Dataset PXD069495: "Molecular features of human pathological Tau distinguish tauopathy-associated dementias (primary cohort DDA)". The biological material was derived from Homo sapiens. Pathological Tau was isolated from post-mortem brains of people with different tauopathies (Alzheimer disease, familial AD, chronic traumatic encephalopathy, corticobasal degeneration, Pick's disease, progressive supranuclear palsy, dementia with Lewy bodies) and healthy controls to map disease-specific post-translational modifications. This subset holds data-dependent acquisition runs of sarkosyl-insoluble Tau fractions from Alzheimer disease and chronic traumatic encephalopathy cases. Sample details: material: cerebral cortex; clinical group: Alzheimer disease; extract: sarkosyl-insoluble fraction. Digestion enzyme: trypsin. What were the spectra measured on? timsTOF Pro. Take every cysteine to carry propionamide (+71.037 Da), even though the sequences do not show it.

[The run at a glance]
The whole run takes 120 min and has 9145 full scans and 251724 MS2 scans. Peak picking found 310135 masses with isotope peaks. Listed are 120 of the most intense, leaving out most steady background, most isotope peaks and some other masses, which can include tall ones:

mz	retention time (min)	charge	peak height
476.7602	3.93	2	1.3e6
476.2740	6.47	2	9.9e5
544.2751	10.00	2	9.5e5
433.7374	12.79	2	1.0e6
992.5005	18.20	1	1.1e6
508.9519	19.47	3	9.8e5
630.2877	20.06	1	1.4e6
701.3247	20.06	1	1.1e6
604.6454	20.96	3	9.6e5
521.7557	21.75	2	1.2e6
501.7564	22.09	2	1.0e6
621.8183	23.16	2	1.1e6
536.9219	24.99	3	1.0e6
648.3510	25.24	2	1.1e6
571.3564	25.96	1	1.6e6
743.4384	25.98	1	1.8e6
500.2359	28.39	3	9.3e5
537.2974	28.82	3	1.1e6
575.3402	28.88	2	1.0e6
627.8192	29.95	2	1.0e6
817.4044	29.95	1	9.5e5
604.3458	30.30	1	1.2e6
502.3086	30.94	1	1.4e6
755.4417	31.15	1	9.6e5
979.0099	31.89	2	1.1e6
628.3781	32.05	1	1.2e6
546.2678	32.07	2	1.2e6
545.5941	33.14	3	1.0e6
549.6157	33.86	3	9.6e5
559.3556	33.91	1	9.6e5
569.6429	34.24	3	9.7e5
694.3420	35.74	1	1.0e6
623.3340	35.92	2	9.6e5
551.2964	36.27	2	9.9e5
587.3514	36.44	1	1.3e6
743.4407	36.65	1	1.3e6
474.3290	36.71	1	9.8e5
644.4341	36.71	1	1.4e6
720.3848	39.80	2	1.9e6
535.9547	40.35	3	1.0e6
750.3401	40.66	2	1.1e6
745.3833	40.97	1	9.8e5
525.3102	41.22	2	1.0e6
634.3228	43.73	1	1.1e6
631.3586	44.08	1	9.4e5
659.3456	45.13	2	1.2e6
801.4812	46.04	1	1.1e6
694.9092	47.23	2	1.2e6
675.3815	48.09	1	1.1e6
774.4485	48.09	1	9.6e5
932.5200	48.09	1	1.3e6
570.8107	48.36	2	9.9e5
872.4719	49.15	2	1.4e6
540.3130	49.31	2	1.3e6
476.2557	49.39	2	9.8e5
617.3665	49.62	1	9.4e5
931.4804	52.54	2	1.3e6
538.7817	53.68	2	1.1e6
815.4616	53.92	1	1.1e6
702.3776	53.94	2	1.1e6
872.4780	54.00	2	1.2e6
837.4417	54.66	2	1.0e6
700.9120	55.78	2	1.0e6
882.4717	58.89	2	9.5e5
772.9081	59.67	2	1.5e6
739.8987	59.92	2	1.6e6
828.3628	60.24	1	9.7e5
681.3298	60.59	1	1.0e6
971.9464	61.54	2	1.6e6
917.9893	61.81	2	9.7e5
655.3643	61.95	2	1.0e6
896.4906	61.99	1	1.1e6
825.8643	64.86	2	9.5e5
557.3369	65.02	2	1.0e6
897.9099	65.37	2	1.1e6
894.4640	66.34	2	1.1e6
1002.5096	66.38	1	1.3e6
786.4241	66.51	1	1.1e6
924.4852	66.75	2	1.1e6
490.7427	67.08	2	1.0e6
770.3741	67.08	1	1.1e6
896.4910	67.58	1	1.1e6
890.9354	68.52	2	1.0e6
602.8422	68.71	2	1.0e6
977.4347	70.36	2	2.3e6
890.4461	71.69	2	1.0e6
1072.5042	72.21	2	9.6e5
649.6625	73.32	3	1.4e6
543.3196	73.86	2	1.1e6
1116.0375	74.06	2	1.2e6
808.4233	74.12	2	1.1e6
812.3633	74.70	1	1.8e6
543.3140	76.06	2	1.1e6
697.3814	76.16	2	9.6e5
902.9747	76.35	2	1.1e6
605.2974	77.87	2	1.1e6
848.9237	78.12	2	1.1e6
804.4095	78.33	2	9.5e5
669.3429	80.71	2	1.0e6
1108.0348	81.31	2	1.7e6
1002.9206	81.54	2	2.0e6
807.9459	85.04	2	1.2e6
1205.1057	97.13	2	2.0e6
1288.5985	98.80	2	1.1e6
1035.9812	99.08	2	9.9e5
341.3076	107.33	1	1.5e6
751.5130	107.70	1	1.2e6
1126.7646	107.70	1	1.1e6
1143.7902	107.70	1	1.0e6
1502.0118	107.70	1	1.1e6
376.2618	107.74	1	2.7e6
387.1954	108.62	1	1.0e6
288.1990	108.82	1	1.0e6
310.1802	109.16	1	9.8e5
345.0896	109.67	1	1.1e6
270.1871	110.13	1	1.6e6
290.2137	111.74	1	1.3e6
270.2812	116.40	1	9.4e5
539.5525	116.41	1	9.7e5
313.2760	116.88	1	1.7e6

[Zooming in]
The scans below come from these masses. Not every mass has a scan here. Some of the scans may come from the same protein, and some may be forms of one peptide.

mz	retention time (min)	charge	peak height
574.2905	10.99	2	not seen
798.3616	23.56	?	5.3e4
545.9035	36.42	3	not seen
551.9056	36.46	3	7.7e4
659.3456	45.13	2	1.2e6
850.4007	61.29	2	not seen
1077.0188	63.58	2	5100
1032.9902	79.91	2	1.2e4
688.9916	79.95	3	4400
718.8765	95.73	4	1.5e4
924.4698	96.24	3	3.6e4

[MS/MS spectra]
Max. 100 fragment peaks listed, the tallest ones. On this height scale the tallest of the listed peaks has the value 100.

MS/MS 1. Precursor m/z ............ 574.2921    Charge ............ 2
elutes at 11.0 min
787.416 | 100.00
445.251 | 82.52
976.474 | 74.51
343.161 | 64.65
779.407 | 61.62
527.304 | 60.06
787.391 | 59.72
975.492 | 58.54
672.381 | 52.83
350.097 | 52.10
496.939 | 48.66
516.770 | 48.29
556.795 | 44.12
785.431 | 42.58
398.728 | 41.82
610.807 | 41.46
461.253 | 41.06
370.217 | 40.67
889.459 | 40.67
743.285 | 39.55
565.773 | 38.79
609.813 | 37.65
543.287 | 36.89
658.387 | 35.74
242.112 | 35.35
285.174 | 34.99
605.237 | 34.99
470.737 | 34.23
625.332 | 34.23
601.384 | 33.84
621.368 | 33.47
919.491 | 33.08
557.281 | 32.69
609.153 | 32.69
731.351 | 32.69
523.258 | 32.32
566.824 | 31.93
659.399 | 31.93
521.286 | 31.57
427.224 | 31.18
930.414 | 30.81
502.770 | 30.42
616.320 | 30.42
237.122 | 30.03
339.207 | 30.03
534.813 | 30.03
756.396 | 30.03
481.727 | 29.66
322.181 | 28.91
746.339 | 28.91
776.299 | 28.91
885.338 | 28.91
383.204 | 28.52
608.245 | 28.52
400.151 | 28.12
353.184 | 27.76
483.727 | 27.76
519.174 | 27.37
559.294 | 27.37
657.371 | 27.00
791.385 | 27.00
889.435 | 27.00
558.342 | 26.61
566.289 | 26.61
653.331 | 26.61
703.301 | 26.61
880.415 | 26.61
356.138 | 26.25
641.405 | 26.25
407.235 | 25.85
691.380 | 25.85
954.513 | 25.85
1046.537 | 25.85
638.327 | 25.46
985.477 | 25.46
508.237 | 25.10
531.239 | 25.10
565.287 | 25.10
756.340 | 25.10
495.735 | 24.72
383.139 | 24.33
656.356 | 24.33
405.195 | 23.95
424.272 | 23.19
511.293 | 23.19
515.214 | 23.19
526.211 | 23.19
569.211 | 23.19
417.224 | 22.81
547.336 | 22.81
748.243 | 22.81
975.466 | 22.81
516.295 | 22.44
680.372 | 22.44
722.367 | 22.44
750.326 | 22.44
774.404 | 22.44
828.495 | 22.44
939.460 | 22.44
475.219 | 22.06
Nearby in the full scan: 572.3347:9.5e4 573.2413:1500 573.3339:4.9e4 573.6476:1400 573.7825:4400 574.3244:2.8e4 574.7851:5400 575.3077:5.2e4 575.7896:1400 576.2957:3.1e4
Interpretation: TASTN[Deamidated]NIAQAR [highly likely]
Protein: Guanine nucleotide-binding protein G(I)/G(S)/G(O) subunit gamma-12 (GNG12, Q9UBI6)
Peaks accounted for:
ion	m/z
y(7)	787.42
y(4)	445.25
b(4)-H2O	343.16
y(9)	975.49
y(6)	672.38
p-NH3^2	565.77
b(3)-H2O	242.11
y(5)	558.34
y(10)	1046.54
p-H2O^2	565.29

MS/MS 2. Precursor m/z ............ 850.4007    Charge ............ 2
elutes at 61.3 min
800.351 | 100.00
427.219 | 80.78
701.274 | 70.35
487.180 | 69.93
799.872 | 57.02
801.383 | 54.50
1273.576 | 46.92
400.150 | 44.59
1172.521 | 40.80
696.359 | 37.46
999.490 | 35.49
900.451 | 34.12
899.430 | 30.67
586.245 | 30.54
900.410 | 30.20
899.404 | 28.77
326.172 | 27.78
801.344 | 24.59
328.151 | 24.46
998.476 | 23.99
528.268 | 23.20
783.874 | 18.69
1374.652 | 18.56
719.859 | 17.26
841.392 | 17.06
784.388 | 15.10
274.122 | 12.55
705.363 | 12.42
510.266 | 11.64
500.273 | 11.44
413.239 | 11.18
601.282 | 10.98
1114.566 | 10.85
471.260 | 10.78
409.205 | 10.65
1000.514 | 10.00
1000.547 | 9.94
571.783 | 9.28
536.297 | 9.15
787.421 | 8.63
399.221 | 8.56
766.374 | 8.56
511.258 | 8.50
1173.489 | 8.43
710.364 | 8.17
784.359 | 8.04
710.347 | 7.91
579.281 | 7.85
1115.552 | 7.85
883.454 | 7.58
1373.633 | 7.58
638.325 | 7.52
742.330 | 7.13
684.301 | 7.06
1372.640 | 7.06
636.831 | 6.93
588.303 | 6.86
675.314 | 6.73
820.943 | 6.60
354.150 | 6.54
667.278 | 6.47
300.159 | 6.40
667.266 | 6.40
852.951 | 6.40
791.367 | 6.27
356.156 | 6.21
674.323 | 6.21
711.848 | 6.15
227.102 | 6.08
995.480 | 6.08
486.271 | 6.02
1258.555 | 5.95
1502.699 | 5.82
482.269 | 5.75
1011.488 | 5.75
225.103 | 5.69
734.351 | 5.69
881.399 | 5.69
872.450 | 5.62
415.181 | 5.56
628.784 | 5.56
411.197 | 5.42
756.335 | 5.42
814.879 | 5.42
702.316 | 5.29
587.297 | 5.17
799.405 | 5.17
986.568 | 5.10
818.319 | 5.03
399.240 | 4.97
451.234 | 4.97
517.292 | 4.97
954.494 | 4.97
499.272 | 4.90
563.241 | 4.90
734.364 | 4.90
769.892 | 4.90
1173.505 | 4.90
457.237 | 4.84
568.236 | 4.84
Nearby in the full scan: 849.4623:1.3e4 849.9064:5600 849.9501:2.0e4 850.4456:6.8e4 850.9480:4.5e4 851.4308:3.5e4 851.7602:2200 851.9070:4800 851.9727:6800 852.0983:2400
Interpretation: TPEVTCVVVDVSHED [almost certain]
Protein: Immunoglobulin gamma-1 heavy chain (P0DOX5) (or a close relative)
Peaks accounted for:
ion	m/z
y(7)	800.35
b(4)	427.22
y(6)	701.27
y(4)	487.18
y(14)^2	799.87
b(7)	801.38
y(11)	1273.58
y(3)	400.15
y(10)	1172.52
b(8)	900.45
y(5)	586.25
y(8) iso1	900.41
y(8)	899.40
int. PEV	326.17
b(3)	328.15
y(9)	998.48
b(5)	528.27
b(14)^2	783.87
p-H2O^2	841.39
int. CV	274.12
a(5)	500.27
int. VVVD	413.24
b(4)-H2O	409.21
b(13)-H2O^2	710.35
y(12) iso1	1373.63
y(13)-H2O^2	742.33
b(6)-H2O	684.30
y(12)	1372.64
a(3)	300.16
a(6)	674.32
int. PE	227.10
y(8)-H2O	881.40
a(8)	872.45
b(6)	702.32
y(5)-H2O	568.24

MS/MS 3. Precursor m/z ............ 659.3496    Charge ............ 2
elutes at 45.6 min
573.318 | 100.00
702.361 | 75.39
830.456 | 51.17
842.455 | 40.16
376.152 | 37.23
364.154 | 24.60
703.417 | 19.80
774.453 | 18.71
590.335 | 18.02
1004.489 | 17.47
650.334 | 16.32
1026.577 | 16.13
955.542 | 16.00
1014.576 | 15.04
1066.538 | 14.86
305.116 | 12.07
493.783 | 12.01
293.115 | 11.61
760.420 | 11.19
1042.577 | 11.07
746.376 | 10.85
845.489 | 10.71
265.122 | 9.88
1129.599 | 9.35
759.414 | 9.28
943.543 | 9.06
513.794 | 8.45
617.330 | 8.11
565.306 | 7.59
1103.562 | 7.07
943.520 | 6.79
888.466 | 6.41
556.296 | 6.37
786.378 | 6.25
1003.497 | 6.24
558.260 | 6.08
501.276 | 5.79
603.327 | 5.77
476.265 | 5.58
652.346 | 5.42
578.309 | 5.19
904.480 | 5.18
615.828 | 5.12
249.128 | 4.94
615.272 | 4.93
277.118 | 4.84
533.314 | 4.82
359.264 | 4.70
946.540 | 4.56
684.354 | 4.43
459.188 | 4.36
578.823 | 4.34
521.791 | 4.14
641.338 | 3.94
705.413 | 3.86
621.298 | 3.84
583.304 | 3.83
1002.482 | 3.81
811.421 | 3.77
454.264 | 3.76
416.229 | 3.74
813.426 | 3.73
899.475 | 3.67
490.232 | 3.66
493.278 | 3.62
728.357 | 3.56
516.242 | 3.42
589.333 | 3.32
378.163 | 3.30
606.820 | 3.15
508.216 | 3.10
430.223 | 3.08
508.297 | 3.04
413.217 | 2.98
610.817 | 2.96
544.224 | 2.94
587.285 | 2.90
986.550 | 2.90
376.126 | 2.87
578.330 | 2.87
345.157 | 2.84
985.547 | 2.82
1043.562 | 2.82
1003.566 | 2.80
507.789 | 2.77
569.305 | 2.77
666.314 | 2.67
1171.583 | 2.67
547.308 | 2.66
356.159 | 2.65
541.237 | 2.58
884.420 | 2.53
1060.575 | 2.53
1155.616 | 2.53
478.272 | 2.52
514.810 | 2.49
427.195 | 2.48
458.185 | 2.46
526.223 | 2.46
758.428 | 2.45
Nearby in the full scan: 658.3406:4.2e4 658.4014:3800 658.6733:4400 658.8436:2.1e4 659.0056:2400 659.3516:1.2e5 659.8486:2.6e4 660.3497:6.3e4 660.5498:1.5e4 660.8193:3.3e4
Interpretation: unknown

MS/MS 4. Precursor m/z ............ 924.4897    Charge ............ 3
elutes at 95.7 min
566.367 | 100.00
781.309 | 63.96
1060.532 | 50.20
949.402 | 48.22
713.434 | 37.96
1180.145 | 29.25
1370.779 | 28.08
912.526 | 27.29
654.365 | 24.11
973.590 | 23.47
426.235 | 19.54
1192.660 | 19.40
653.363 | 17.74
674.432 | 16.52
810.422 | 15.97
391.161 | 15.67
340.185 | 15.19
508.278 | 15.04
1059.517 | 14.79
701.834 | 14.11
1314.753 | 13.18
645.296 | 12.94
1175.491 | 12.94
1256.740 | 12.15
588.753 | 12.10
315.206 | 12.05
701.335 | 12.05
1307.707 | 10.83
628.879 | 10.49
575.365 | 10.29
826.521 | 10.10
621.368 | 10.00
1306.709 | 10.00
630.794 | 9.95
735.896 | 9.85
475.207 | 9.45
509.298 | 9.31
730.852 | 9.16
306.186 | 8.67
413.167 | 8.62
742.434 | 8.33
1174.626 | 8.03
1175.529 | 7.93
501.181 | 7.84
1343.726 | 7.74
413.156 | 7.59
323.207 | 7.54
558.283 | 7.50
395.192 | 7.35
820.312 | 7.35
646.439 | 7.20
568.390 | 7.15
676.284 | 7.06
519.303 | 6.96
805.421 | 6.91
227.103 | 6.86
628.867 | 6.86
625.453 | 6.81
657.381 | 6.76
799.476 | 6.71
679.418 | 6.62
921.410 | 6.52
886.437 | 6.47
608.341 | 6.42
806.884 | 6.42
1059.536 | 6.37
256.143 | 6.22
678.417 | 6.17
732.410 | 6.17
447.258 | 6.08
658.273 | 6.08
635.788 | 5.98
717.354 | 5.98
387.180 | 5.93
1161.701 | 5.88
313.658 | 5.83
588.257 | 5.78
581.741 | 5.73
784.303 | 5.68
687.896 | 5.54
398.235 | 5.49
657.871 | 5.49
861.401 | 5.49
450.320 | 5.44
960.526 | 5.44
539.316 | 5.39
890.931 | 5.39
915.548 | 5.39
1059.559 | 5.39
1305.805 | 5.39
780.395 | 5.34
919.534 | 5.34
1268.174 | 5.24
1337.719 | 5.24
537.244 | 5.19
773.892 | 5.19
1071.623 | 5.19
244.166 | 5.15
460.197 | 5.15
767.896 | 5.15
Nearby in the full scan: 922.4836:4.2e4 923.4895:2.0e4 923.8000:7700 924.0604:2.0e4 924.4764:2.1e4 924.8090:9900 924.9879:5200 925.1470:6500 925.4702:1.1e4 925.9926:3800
Interpretation: HTCPPCPAPELLGGPSVFLFPPKPK [almost certain]
Protein: Immunoglobulin gamma-1 heavy chain (P0DOX5) (or a close relative)
Peaks accounted for:
ion	m/z
y(5)	566.37
b(6)	781.31
b(8)	949.40
y(6)	713.43
y(22)^2	1180.15
y(13)	1370.78
y(8)	973.59
b(6)^2	391.16
int. PEL	340.19
int. PAPEL	508.28
b(12)^2 iso1	701.83
b(10)	1175.49
y(11)	1256.74
b(12)^2	701.34
y(11)^2	628.88
y(7)	826.52
b(8)^2	475.21
y(14)^2	742.43
b(3)	413.16
int. PPK	323.21
int. PAPE	395.19
y(12)^2	657.38
a(8)	921.41
b(15)^2	806.88
int. SVFL	447.26
b(11)-H2O^2	635.79
b(10)^2	588.26
b(17)-H2O^2	890.93
y(2)	244.17

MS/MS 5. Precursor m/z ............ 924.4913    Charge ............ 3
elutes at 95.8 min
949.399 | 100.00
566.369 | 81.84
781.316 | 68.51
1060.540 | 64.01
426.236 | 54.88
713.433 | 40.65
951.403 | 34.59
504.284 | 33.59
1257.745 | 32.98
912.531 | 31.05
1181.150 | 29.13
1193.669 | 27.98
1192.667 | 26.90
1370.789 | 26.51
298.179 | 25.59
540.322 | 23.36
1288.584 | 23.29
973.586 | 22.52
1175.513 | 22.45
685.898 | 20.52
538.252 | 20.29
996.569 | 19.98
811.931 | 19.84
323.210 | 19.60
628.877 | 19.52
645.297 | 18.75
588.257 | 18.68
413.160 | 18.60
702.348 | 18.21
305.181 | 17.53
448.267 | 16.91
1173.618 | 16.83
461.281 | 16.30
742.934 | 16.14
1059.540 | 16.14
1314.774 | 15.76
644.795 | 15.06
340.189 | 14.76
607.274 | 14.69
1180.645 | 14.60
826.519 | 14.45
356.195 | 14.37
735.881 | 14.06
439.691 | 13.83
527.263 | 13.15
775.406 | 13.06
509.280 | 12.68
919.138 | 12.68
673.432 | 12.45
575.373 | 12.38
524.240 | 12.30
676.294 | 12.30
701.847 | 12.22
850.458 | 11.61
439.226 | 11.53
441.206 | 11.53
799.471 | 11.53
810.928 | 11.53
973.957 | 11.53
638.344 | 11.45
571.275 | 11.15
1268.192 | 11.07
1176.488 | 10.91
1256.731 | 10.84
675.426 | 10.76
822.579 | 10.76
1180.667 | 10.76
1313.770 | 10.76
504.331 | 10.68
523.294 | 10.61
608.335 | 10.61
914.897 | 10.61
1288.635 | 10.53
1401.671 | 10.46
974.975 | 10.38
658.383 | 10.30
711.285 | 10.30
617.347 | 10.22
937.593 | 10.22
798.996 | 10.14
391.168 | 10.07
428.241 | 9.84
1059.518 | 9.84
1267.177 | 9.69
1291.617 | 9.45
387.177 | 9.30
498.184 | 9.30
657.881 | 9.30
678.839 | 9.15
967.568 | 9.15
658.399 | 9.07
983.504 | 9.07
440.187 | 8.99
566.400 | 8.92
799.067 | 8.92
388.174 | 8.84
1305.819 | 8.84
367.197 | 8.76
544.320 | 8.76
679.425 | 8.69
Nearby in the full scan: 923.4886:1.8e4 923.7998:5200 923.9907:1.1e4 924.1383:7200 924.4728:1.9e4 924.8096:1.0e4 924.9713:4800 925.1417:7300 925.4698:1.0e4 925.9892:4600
Same precursor as scan 4 and at about the same time. Shared peaks include that scan's b(10)^2, y(5), y(6), y(7), y(8), y(11), y(11)^2 and y(13).
Interpretation: HTCPPCPAPELLGGPSVFLFPPKPK [almost certain]
Protein: Immunoglobulin gamma-1 heavy chain (P0DOX5) (or a close relative)
Peaks accounted for:
ion	m/z
b(8)	949.40
y(5)	566.37
b(6)	781.32
y(6)	713.43
y(13)	1370.79
b(11)	1288.58
y(8)	973.59
b(10)	1175.51
y(13)^2	685.90
int. PPK	323.21
y(11)^2	628.88
b(11)^2 iso1	645.30
b(10)^2	588.26
b(3)	413.16
y(12) iso1	1314.77
b(11)^2	644.80
int. PEL	340.19
b(5)	607.27
y(7)	826.52
b(7)^2	439.69
y(11)	1256.73
y(12)	1313.77
b(12)	1401.67
y(23)^2	1267.18
int. PSVFL	544.32

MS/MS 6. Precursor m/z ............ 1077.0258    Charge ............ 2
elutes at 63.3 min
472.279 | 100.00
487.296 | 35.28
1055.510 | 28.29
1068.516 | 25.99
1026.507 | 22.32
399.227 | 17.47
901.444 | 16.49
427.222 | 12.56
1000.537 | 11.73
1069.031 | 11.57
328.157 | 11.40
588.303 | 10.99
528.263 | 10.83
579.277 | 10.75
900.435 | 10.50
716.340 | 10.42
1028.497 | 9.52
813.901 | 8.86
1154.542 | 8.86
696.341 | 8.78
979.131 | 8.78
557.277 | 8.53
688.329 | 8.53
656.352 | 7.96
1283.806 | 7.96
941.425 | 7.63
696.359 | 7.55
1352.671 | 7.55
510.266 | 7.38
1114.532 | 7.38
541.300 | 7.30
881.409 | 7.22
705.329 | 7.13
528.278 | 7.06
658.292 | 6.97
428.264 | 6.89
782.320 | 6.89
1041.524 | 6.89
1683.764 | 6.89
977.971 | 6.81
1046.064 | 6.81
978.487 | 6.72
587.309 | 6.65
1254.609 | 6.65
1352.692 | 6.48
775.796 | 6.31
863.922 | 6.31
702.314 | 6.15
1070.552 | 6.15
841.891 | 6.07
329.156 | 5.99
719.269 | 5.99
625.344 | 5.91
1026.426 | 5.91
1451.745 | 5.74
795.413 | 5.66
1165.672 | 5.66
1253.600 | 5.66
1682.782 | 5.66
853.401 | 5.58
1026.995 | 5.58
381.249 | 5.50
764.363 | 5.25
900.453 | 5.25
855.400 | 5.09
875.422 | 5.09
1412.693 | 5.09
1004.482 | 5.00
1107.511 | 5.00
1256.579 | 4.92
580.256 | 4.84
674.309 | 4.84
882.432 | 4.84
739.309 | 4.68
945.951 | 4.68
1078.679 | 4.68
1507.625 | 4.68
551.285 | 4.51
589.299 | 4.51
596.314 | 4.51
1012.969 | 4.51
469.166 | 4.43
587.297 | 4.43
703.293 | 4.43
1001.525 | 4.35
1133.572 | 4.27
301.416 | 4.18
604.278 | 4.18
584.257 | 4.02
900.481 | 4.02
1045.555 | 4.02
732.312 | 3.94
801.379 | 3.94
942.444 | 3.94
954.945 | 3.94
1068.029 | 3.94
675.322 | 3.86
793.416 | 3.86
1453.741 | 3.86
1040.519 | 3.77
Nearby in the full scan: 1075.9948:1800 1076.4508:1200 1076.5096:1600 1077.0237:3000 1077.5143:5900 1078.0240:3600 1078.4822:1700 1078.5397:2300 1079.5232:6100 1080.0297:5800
Compared with scan 2, this peptide measures about 453.25 Da heavier. Recurring here: that scan's b(3), b(4), b(5), b(6), b(7) and b(8). Shifted by that mass: that scan's y(3) to 853.40 (y(7) here), y(6) to 1154.54 (y(10) here), y(7) to 1253.60 (y(11) here), y(8) to 1352.67 (y(12) here), y(9) to 1451.75 (y(13) here).
Interpretation: TPEVTCVVVDVSHEDPEVK [almost certain]
Protein: Immunoglobulin gamma-1 heavy chain (P0DOX5) (or a close relative)
Peaks accounted for:
ion	m/z
y(4)	472.28
p-NH3^2	1068.52
y(18)^2	1026.51
a(4)	399.23
b(4)	427.22
b(3)	328.16
b(5)	528.26
y(6)	716.34
y(10)	1154.54
y(12)	1352.67
b(10)	1114.53
y(17)^2	977.97
y(5)	587.31
y(11) iso1	1254.61
y(15)^2	863.92
b(6)	702.31
y(13)	1451.75
y(11)	1253.60
y(7)	853.40
b(8)	900.45
y(15)-NH3^2	855.40
b(8)-H2O	882.43
int. SHED	469.17
b(7)	801.38
p-H2O^2	1068.03

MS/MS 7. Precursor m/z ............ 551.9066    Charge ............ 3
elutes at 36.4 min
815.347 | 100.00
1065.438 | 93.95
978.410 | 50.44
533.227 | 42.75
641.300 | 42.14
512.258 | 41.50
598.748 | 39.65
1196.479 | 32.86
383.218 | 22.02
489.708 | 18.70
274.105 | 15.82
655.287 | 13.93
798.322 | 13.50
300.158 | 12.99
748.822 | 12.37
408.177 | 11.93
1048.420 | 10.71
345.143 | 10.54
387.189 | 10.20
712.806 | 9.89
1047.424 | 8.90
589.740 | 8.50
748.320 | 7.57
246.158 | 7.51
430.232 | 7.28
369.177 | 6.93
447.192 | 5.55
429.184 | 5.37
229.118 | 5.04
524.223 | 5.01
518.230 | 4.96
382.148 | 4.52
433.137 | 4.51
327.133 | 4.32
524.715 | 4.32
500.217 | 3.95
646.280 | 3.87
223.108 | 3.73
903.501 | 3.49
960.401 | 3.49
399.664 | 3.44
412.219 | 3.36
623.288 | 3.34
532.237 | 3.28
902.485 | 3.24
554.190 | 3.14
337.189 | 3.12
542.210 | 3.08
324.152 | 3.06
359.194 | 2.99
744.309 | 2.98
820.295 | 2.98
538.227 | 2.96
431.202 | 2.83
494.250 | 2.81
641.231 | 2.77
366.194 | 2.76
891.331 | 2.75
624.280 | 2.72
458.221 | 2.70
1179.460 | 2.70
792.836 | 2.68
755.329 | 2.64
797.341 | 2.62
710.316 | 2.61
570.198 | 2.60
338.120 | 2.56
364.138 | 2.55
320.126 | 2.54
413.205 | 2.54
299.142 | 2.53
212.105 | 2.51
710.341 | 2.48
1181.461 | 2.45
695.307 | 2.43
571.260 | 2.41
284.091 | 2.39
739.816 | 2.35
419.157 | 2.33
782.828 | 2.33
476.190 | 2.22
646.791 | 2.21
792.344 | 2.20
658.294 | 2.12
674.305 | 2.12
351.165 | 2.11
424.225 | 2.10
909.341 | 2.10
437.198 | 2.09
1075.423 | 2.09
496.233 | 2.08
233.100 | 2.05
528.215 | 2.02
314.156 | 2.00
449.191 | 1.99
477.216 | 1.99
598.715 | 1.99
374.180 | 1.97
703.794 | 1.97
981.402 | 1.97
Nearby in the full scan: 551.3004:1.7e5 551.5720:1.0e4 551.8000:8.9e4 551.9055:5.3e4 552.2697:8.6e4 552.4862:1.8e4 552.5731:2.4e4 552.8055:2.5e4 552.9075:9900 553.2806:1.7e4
Interpretation: ASADLMSYCEEHAR [almost certain]
Protein: Guanine nucleotide-binding protein G(I)/G(S)/G(O) subunit gamma-12 (GNG12, Q9UBI6)
Peaks accounted for:
ion	m/z
y(6)	815.35
y(8)	1065.44
y(7)	978.41
y(8)^2	533.23
y(5)	641.30
y(4)	512.26
y(9)^2	598.75
y(9)	1196.48
y(3)	383.22
y(7)^2	489.71
int. SAD	274.11
y(10)^2	655.29
y(6)-NH3	798.32
int. ADL	300.16
y(12)^2 iso1	748.82
y(6)^2	408.18
y(8)-NH3	1048.42
b(4)	345.14
int. SADL	387.19
y(11)^2	712.81
y(8)-H2O	1047.42
y(9)-H2O^2	589.74
y(12)^2	748.32
y(2)	246.16
a(5)	430.23
int. DLMS	447.19
int. DL	229.12
y(8)-H2O^2	524.22
int. CEE	433.14
b(4)-H2O	327.13
y(8)-NH3^2	524.72
y(10)-H2O^2	646.28
y(7)-H2O	960.40
y(6)-NH3^2	399.66
y(5)-H2O	623.29
int. SYCE	554.19
y(4)-H2O	494.25
y(3)-NH3	366.19
y(5)-NH3	624.28
b(5)	458.22
y(9)-NH3	1179.46
y(6)-H2O	797.34
int. CEEH	570.20
int. YC	338.12
b(3)-H2O	212.11
b(6)-H2O	571.26
y(12)-NH3^2	739.82
y(13)-H2O^2	782.83
b(7)-H2O	658.29
y(11)-H2O^2	703.79

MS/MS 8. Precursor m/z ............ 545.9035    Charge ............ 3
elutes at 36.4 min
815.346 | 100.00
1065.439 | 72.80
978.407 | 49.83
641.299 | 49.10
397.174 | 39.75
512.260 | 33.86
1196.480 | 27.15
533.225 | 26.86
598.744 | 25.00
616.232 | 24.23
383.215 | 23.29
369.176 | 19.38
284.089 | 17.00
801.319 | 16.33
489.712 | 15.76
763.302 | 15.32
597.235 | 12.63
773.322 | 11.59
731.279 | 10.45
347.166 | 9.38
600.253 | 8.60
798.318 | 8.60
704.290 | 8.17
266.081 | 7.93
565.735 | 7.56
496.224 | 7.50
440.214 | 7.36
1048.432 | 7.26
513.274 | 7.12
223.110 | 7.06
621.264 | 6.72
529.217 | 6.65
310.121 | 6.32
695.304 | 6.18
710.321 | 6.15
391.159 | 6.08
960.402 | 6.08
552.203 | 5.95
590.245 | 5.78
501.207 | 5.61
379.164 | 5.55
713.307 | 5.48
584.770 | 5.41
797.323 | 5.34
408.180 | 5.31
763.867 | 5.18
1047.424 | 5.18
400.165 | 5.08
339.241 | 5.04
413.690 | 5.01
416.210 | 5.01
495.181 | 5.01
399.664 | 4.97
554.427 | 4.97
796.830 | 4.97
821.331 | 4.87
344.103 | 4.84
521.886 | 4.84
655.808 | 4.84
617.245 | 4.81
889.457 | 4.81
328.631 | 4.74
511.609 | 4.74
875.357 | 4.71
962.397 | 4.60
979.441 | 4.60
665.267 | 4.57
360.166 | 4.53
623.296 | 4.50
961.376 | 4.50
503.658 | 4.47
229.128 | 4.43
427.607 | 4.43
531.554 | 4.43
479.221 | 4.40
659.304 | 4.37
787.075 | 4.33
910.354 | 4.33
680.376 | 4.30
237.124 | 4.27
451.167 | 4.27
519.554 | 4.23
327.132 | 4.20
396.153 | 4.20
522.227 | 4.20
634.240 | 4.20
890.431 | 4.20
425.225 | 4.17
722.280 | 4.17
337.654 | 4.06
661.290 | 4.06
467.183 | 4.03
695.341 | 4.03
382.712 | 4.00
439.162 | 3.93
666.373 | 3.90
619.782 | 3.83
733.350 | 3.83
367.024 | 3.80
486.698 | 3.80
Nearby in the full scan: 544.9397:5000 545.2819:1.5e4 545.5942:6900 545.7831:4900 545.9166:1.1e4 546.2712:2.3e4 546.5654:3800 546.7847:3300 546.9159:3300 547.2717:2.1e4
Relative to scan 7, the neutral mass is about 18.01 Da lighter. Shared peaks include scan 7's y(6), y(6)^2, y(7), y(7)^2, y(8), y(8)^2, y(9) and y(9)^2. Shifted by that mass: that scan's b(4) to 327.13, b(5) to 440.21.
Interpretation: AS[Dehydrated]ADLMSYCEEHAR [about even]; ASAD[Dehydrated]LMSYCEEHAR [less likely]
Protein: Guanine nucleotide-binding protein G(I)/G(S)/G(O) subunit gamma-12 (GNG12, Q9UBI6)
Peaks accounted for (top candidate):
ion	m/z
y(6)	815.35
y(8)	1065.44
y(7)	978.41
y(5)	641.30
y(4)	512.26
y(9)	1196.48
y(8)^2	533.23
y(9)^2	598.74
y(3)	383.22
int. S[Dehydrated]ADL	369.18
y(7)^2	489.71
y(6)-NH3	798.32
y(11)-NH3^2	704.29
b(5)	440.21
y(7)-H2O	960.40
y(6)^2	408.18
y(8)-H2O	1047.42
y(6)-NH3^2 iso1	400.17
y(6)-NH3^2	399.66
y(5)-H2O	623.30
y(7)-NH3	961.38
y(2)-NH3	229.13
b(4)	327.13
int. EEH	396.15
b(13)-H2O^2	722.28

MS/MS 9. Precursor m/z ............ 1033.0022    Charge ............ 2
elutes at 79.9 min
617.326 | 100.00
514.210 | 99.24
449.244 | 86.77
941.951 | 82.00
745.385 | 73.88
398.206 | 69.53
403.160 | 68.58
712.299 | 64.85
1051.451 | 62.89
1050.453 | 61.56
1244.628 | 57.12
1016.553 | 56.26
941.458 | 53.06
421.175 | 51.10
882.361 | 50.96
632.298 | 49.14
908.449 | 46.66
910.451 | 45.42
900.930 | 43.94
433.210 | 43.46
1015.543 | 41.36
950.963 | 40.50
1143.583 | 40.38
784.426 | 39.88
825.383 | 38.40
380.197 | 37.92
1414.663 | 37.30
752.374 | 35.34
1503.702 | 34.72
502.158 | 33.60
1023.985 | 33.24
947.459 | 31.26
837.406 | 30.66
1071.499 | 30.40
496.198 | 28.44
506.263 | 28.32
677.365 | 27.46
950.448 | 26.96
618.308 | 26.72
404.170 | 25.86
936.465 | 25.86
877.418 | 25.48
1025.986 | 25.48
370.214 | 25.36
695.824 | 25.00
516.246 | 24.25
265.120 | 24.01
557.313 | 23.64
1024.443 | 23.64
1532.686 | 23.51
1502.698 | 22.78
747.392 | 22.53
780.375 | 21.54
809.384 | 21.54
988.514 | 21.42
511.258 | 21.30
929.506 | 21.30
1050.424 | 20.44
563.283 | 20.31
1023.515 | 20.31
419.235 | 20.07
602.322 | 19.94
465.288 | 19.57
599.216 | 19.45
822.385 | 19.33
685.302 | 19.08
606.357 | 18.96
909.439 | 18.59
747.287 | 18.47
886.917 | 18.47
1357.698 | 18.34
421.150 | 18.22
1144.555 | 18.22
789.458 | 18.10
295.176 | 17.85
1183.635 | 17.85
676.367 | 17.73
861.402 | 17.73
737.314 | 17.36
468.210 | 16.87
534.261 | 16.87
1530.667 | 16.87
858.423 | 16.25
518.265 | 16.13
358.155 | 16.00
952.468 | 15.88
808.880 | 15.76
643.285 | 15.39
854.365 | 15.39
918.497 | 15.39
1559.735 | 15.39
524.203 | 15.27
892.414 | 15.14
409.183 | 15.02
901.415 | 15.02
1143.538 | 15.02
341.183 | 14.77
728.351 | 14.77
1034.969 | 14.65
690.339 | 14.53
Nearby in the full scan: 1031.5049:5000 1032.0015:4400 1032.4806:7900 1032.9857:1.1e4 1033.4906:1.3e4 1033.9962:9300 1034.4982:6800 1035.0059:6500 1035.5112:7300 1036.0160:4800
Interpretation: THTCPPCPAPELLGGPSVF [almost certain]
Protein: Immunoglobulin gamma-1 heavy chain (P0DOX5) (or a close relative)
Peaks accounted for:
ion	m/z
b(4)	514.21
y(4)	449.24
b(9) iso1	1051.45
b(9)	1050.45
b(18)-H2O^2	941.46
b(7)	882.36
b(17)^2	900.93
y(10)	1015.54
b(13) iso1	1503.70
p-H2O^2	1023.99
b(4)-H2O	496.20
y(5)	506.26
b(18)^2	950.45
b(13)	1502.70
b(14)^2	780.38
b(15)^2 iso1	809.38
y(6)	563.28
y(13)	1357.70
y(8)	789.46
y(12)	1183.64
y(7)	676.37
b(15)^2	808.88
a(7)	854.37
y(9)	918.50
b(14)	1559.74
int. GPSV	341.18

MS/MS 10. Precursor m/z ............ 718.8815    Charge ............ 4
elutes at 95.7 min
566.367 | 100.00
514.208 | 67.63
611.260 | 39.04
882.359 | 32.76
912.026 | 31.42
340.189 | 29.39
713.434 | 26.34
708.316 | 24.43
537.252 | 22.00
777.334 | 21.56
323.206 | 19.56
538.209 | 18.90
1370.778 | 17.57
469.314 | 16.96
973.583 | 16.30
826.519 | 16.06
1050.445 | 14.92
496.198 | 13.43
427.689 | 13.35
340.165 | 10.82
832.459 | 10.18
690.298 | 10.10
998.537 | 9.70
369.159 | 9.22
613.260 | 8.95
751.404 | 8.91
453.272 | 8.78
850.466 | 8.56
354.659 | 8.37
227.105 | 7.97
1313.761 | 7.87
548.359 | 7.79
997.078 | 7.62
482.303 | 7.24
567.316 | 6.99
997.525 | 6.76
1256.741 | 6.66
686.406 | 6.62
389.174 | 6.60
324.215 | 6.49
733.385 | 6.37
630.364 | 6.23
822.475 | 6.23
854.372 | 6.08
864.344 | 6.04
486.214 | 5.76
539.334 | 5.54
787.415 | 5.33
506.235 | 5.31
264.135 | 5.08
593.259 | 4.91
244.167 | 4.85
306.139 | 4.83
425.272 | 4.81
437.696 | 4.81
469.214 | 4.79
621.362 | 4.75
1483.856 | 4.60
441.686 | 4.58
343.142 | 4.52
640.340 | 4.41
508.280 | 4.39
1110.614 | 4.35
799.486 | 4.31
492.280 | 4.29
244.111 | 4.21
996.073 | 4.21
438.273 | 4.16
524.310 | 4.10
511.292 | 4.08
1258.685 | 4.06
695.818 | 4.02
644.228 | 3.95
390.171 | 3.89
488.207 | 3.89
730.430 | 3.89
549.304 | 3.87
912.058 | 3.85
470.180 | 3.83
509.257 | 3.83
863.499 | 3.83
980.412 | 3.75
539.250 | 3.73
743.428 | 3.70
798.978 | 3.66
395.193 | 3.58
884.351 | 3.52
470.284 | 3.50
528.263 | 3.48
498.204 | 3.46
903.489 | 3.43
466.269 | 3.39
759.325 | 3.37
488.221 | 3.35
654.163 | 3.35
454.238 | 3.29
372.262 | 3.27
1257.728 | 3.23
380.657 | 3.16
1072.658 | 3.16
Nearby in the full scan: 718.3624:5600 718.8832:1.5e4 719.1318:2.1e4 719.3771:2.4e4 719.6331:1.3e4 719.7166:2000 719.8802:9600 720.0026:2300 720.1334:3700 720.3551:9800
Compared with scan 5, this peptide measures about 101.04 Da heavier. Recurring here: scan 5's y(5), y(6), y(7), y(8), y(11), y(12) and y(13). Moved by the same mass: scan 5's b(3) to 514.21 (b(4) here), b(5) to 708.32 (b(6) here), b(6) to 882.36 (b(7) here), b(8) to 1050.45 (b(9) here).
Interpretation: THTCPPCPAPELLGGPSVFLFPPKPK [almost certain]
Protein: Immunoglobulin gamma-1 heavy chain (P0DOX5) (or a close relative)
Peaks accounted for:
ion	m/z
y(5)	566.37
b(4)	514.21
b(5)	611.26
b(7)	882.36
y(17)^2	912.03
int. PEL	340.19
y(6)	713.43
b(6)	708.32
int. PPCPA	537.25
int. PPK	323.21
y(13)	1370.78
y(4)	469.31
y(8)	973.58
y(7)	826.52
b(9)	1050.45
b(4)-H2O	496.20
b(3)	340.17
b(6)-H2O	690.30
int. CPP	369.16
int. PELL	453.27
b(6)^2	354.66
int. PE	227.11
y(12)	1313.76
int. PELLGG	567.32
y(11)	1256.74
b(7)-H2O	864.34
a(4)	486.21
y(2)	244.17
b(5)^2	306.14
int. PAPELL	621.36
y(14)	1483.86
b(7)^2	441.69
int. CPA	343.14
int. PAPEL	508.28
y(15)^2 iso1	799.49
y(19)^2	996.07
y(16)^2	863.50
y(15)^2	798.98
int. PAPE	395.19
y(3)	372.26
y(9)	1072.66

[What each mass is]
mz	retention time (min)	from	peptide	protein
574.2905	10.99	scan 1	TASTN[Deamidated]NIAQAR	GNG12
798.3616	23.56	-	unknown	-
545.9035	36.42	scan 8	AS[Dehydrated]ADLMSYCEEHAR (site uncertain)	GNG12
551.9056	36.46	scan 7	ASADLMSYCEEHAR	GNG12
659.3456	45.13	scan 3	unknown	-
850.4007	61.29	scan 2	TPEVTCVVVDVSHED	Immunoglobulin gamma-1 heavy chain (P0DOX5) (or a close relative)
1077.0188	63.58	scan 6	TPEVTCVVVDVSHEDPEVK	Immunoglobulin gamma-1 heavy chain (P0DOX5) (or a close relative)
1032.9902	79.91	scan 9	THTCPPCPAPELLGGPSVF	Immunoglobulin gamma-1 heavy chain (P0DOX5) (or a close relative)
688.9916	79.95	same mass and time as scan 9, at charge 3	THTCPPCPAPELLGGPSVF	Immunoglobulin gamma-1 heavy chain (P0DOX5) (or a close relative)
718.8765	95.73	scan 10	THTCPPCPAPELLGGPSVFLFPPKPK	Immunoglobulin gamma-1 heavy chain (P0DOX5) (or a close relative)
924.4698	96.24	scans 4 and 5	HTCPPCPAPELLGGPSVFLFPPKPK	Immunoglobulin gamma-1 heavy chain (P0DOX5) (or a close relative)

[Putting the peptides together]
- Scans 1, 7 and 8: 2 peptides of Guanine nucleotide-binding protein G(I)/G(S)/G(O) subunit gamma-12 (GNG12, Q9UBI6). These scans cover residues 5-15 and 35-48 of its 72 residues.
- Scans 2, 4, 5, 6, 9 and 10: 5 peptides of Immunoglobulin gamma-1 heavy chain (P0DOX5). These scans cover residues 225-250 and 258-276 of its 449 residues. Each could also come from a close relative.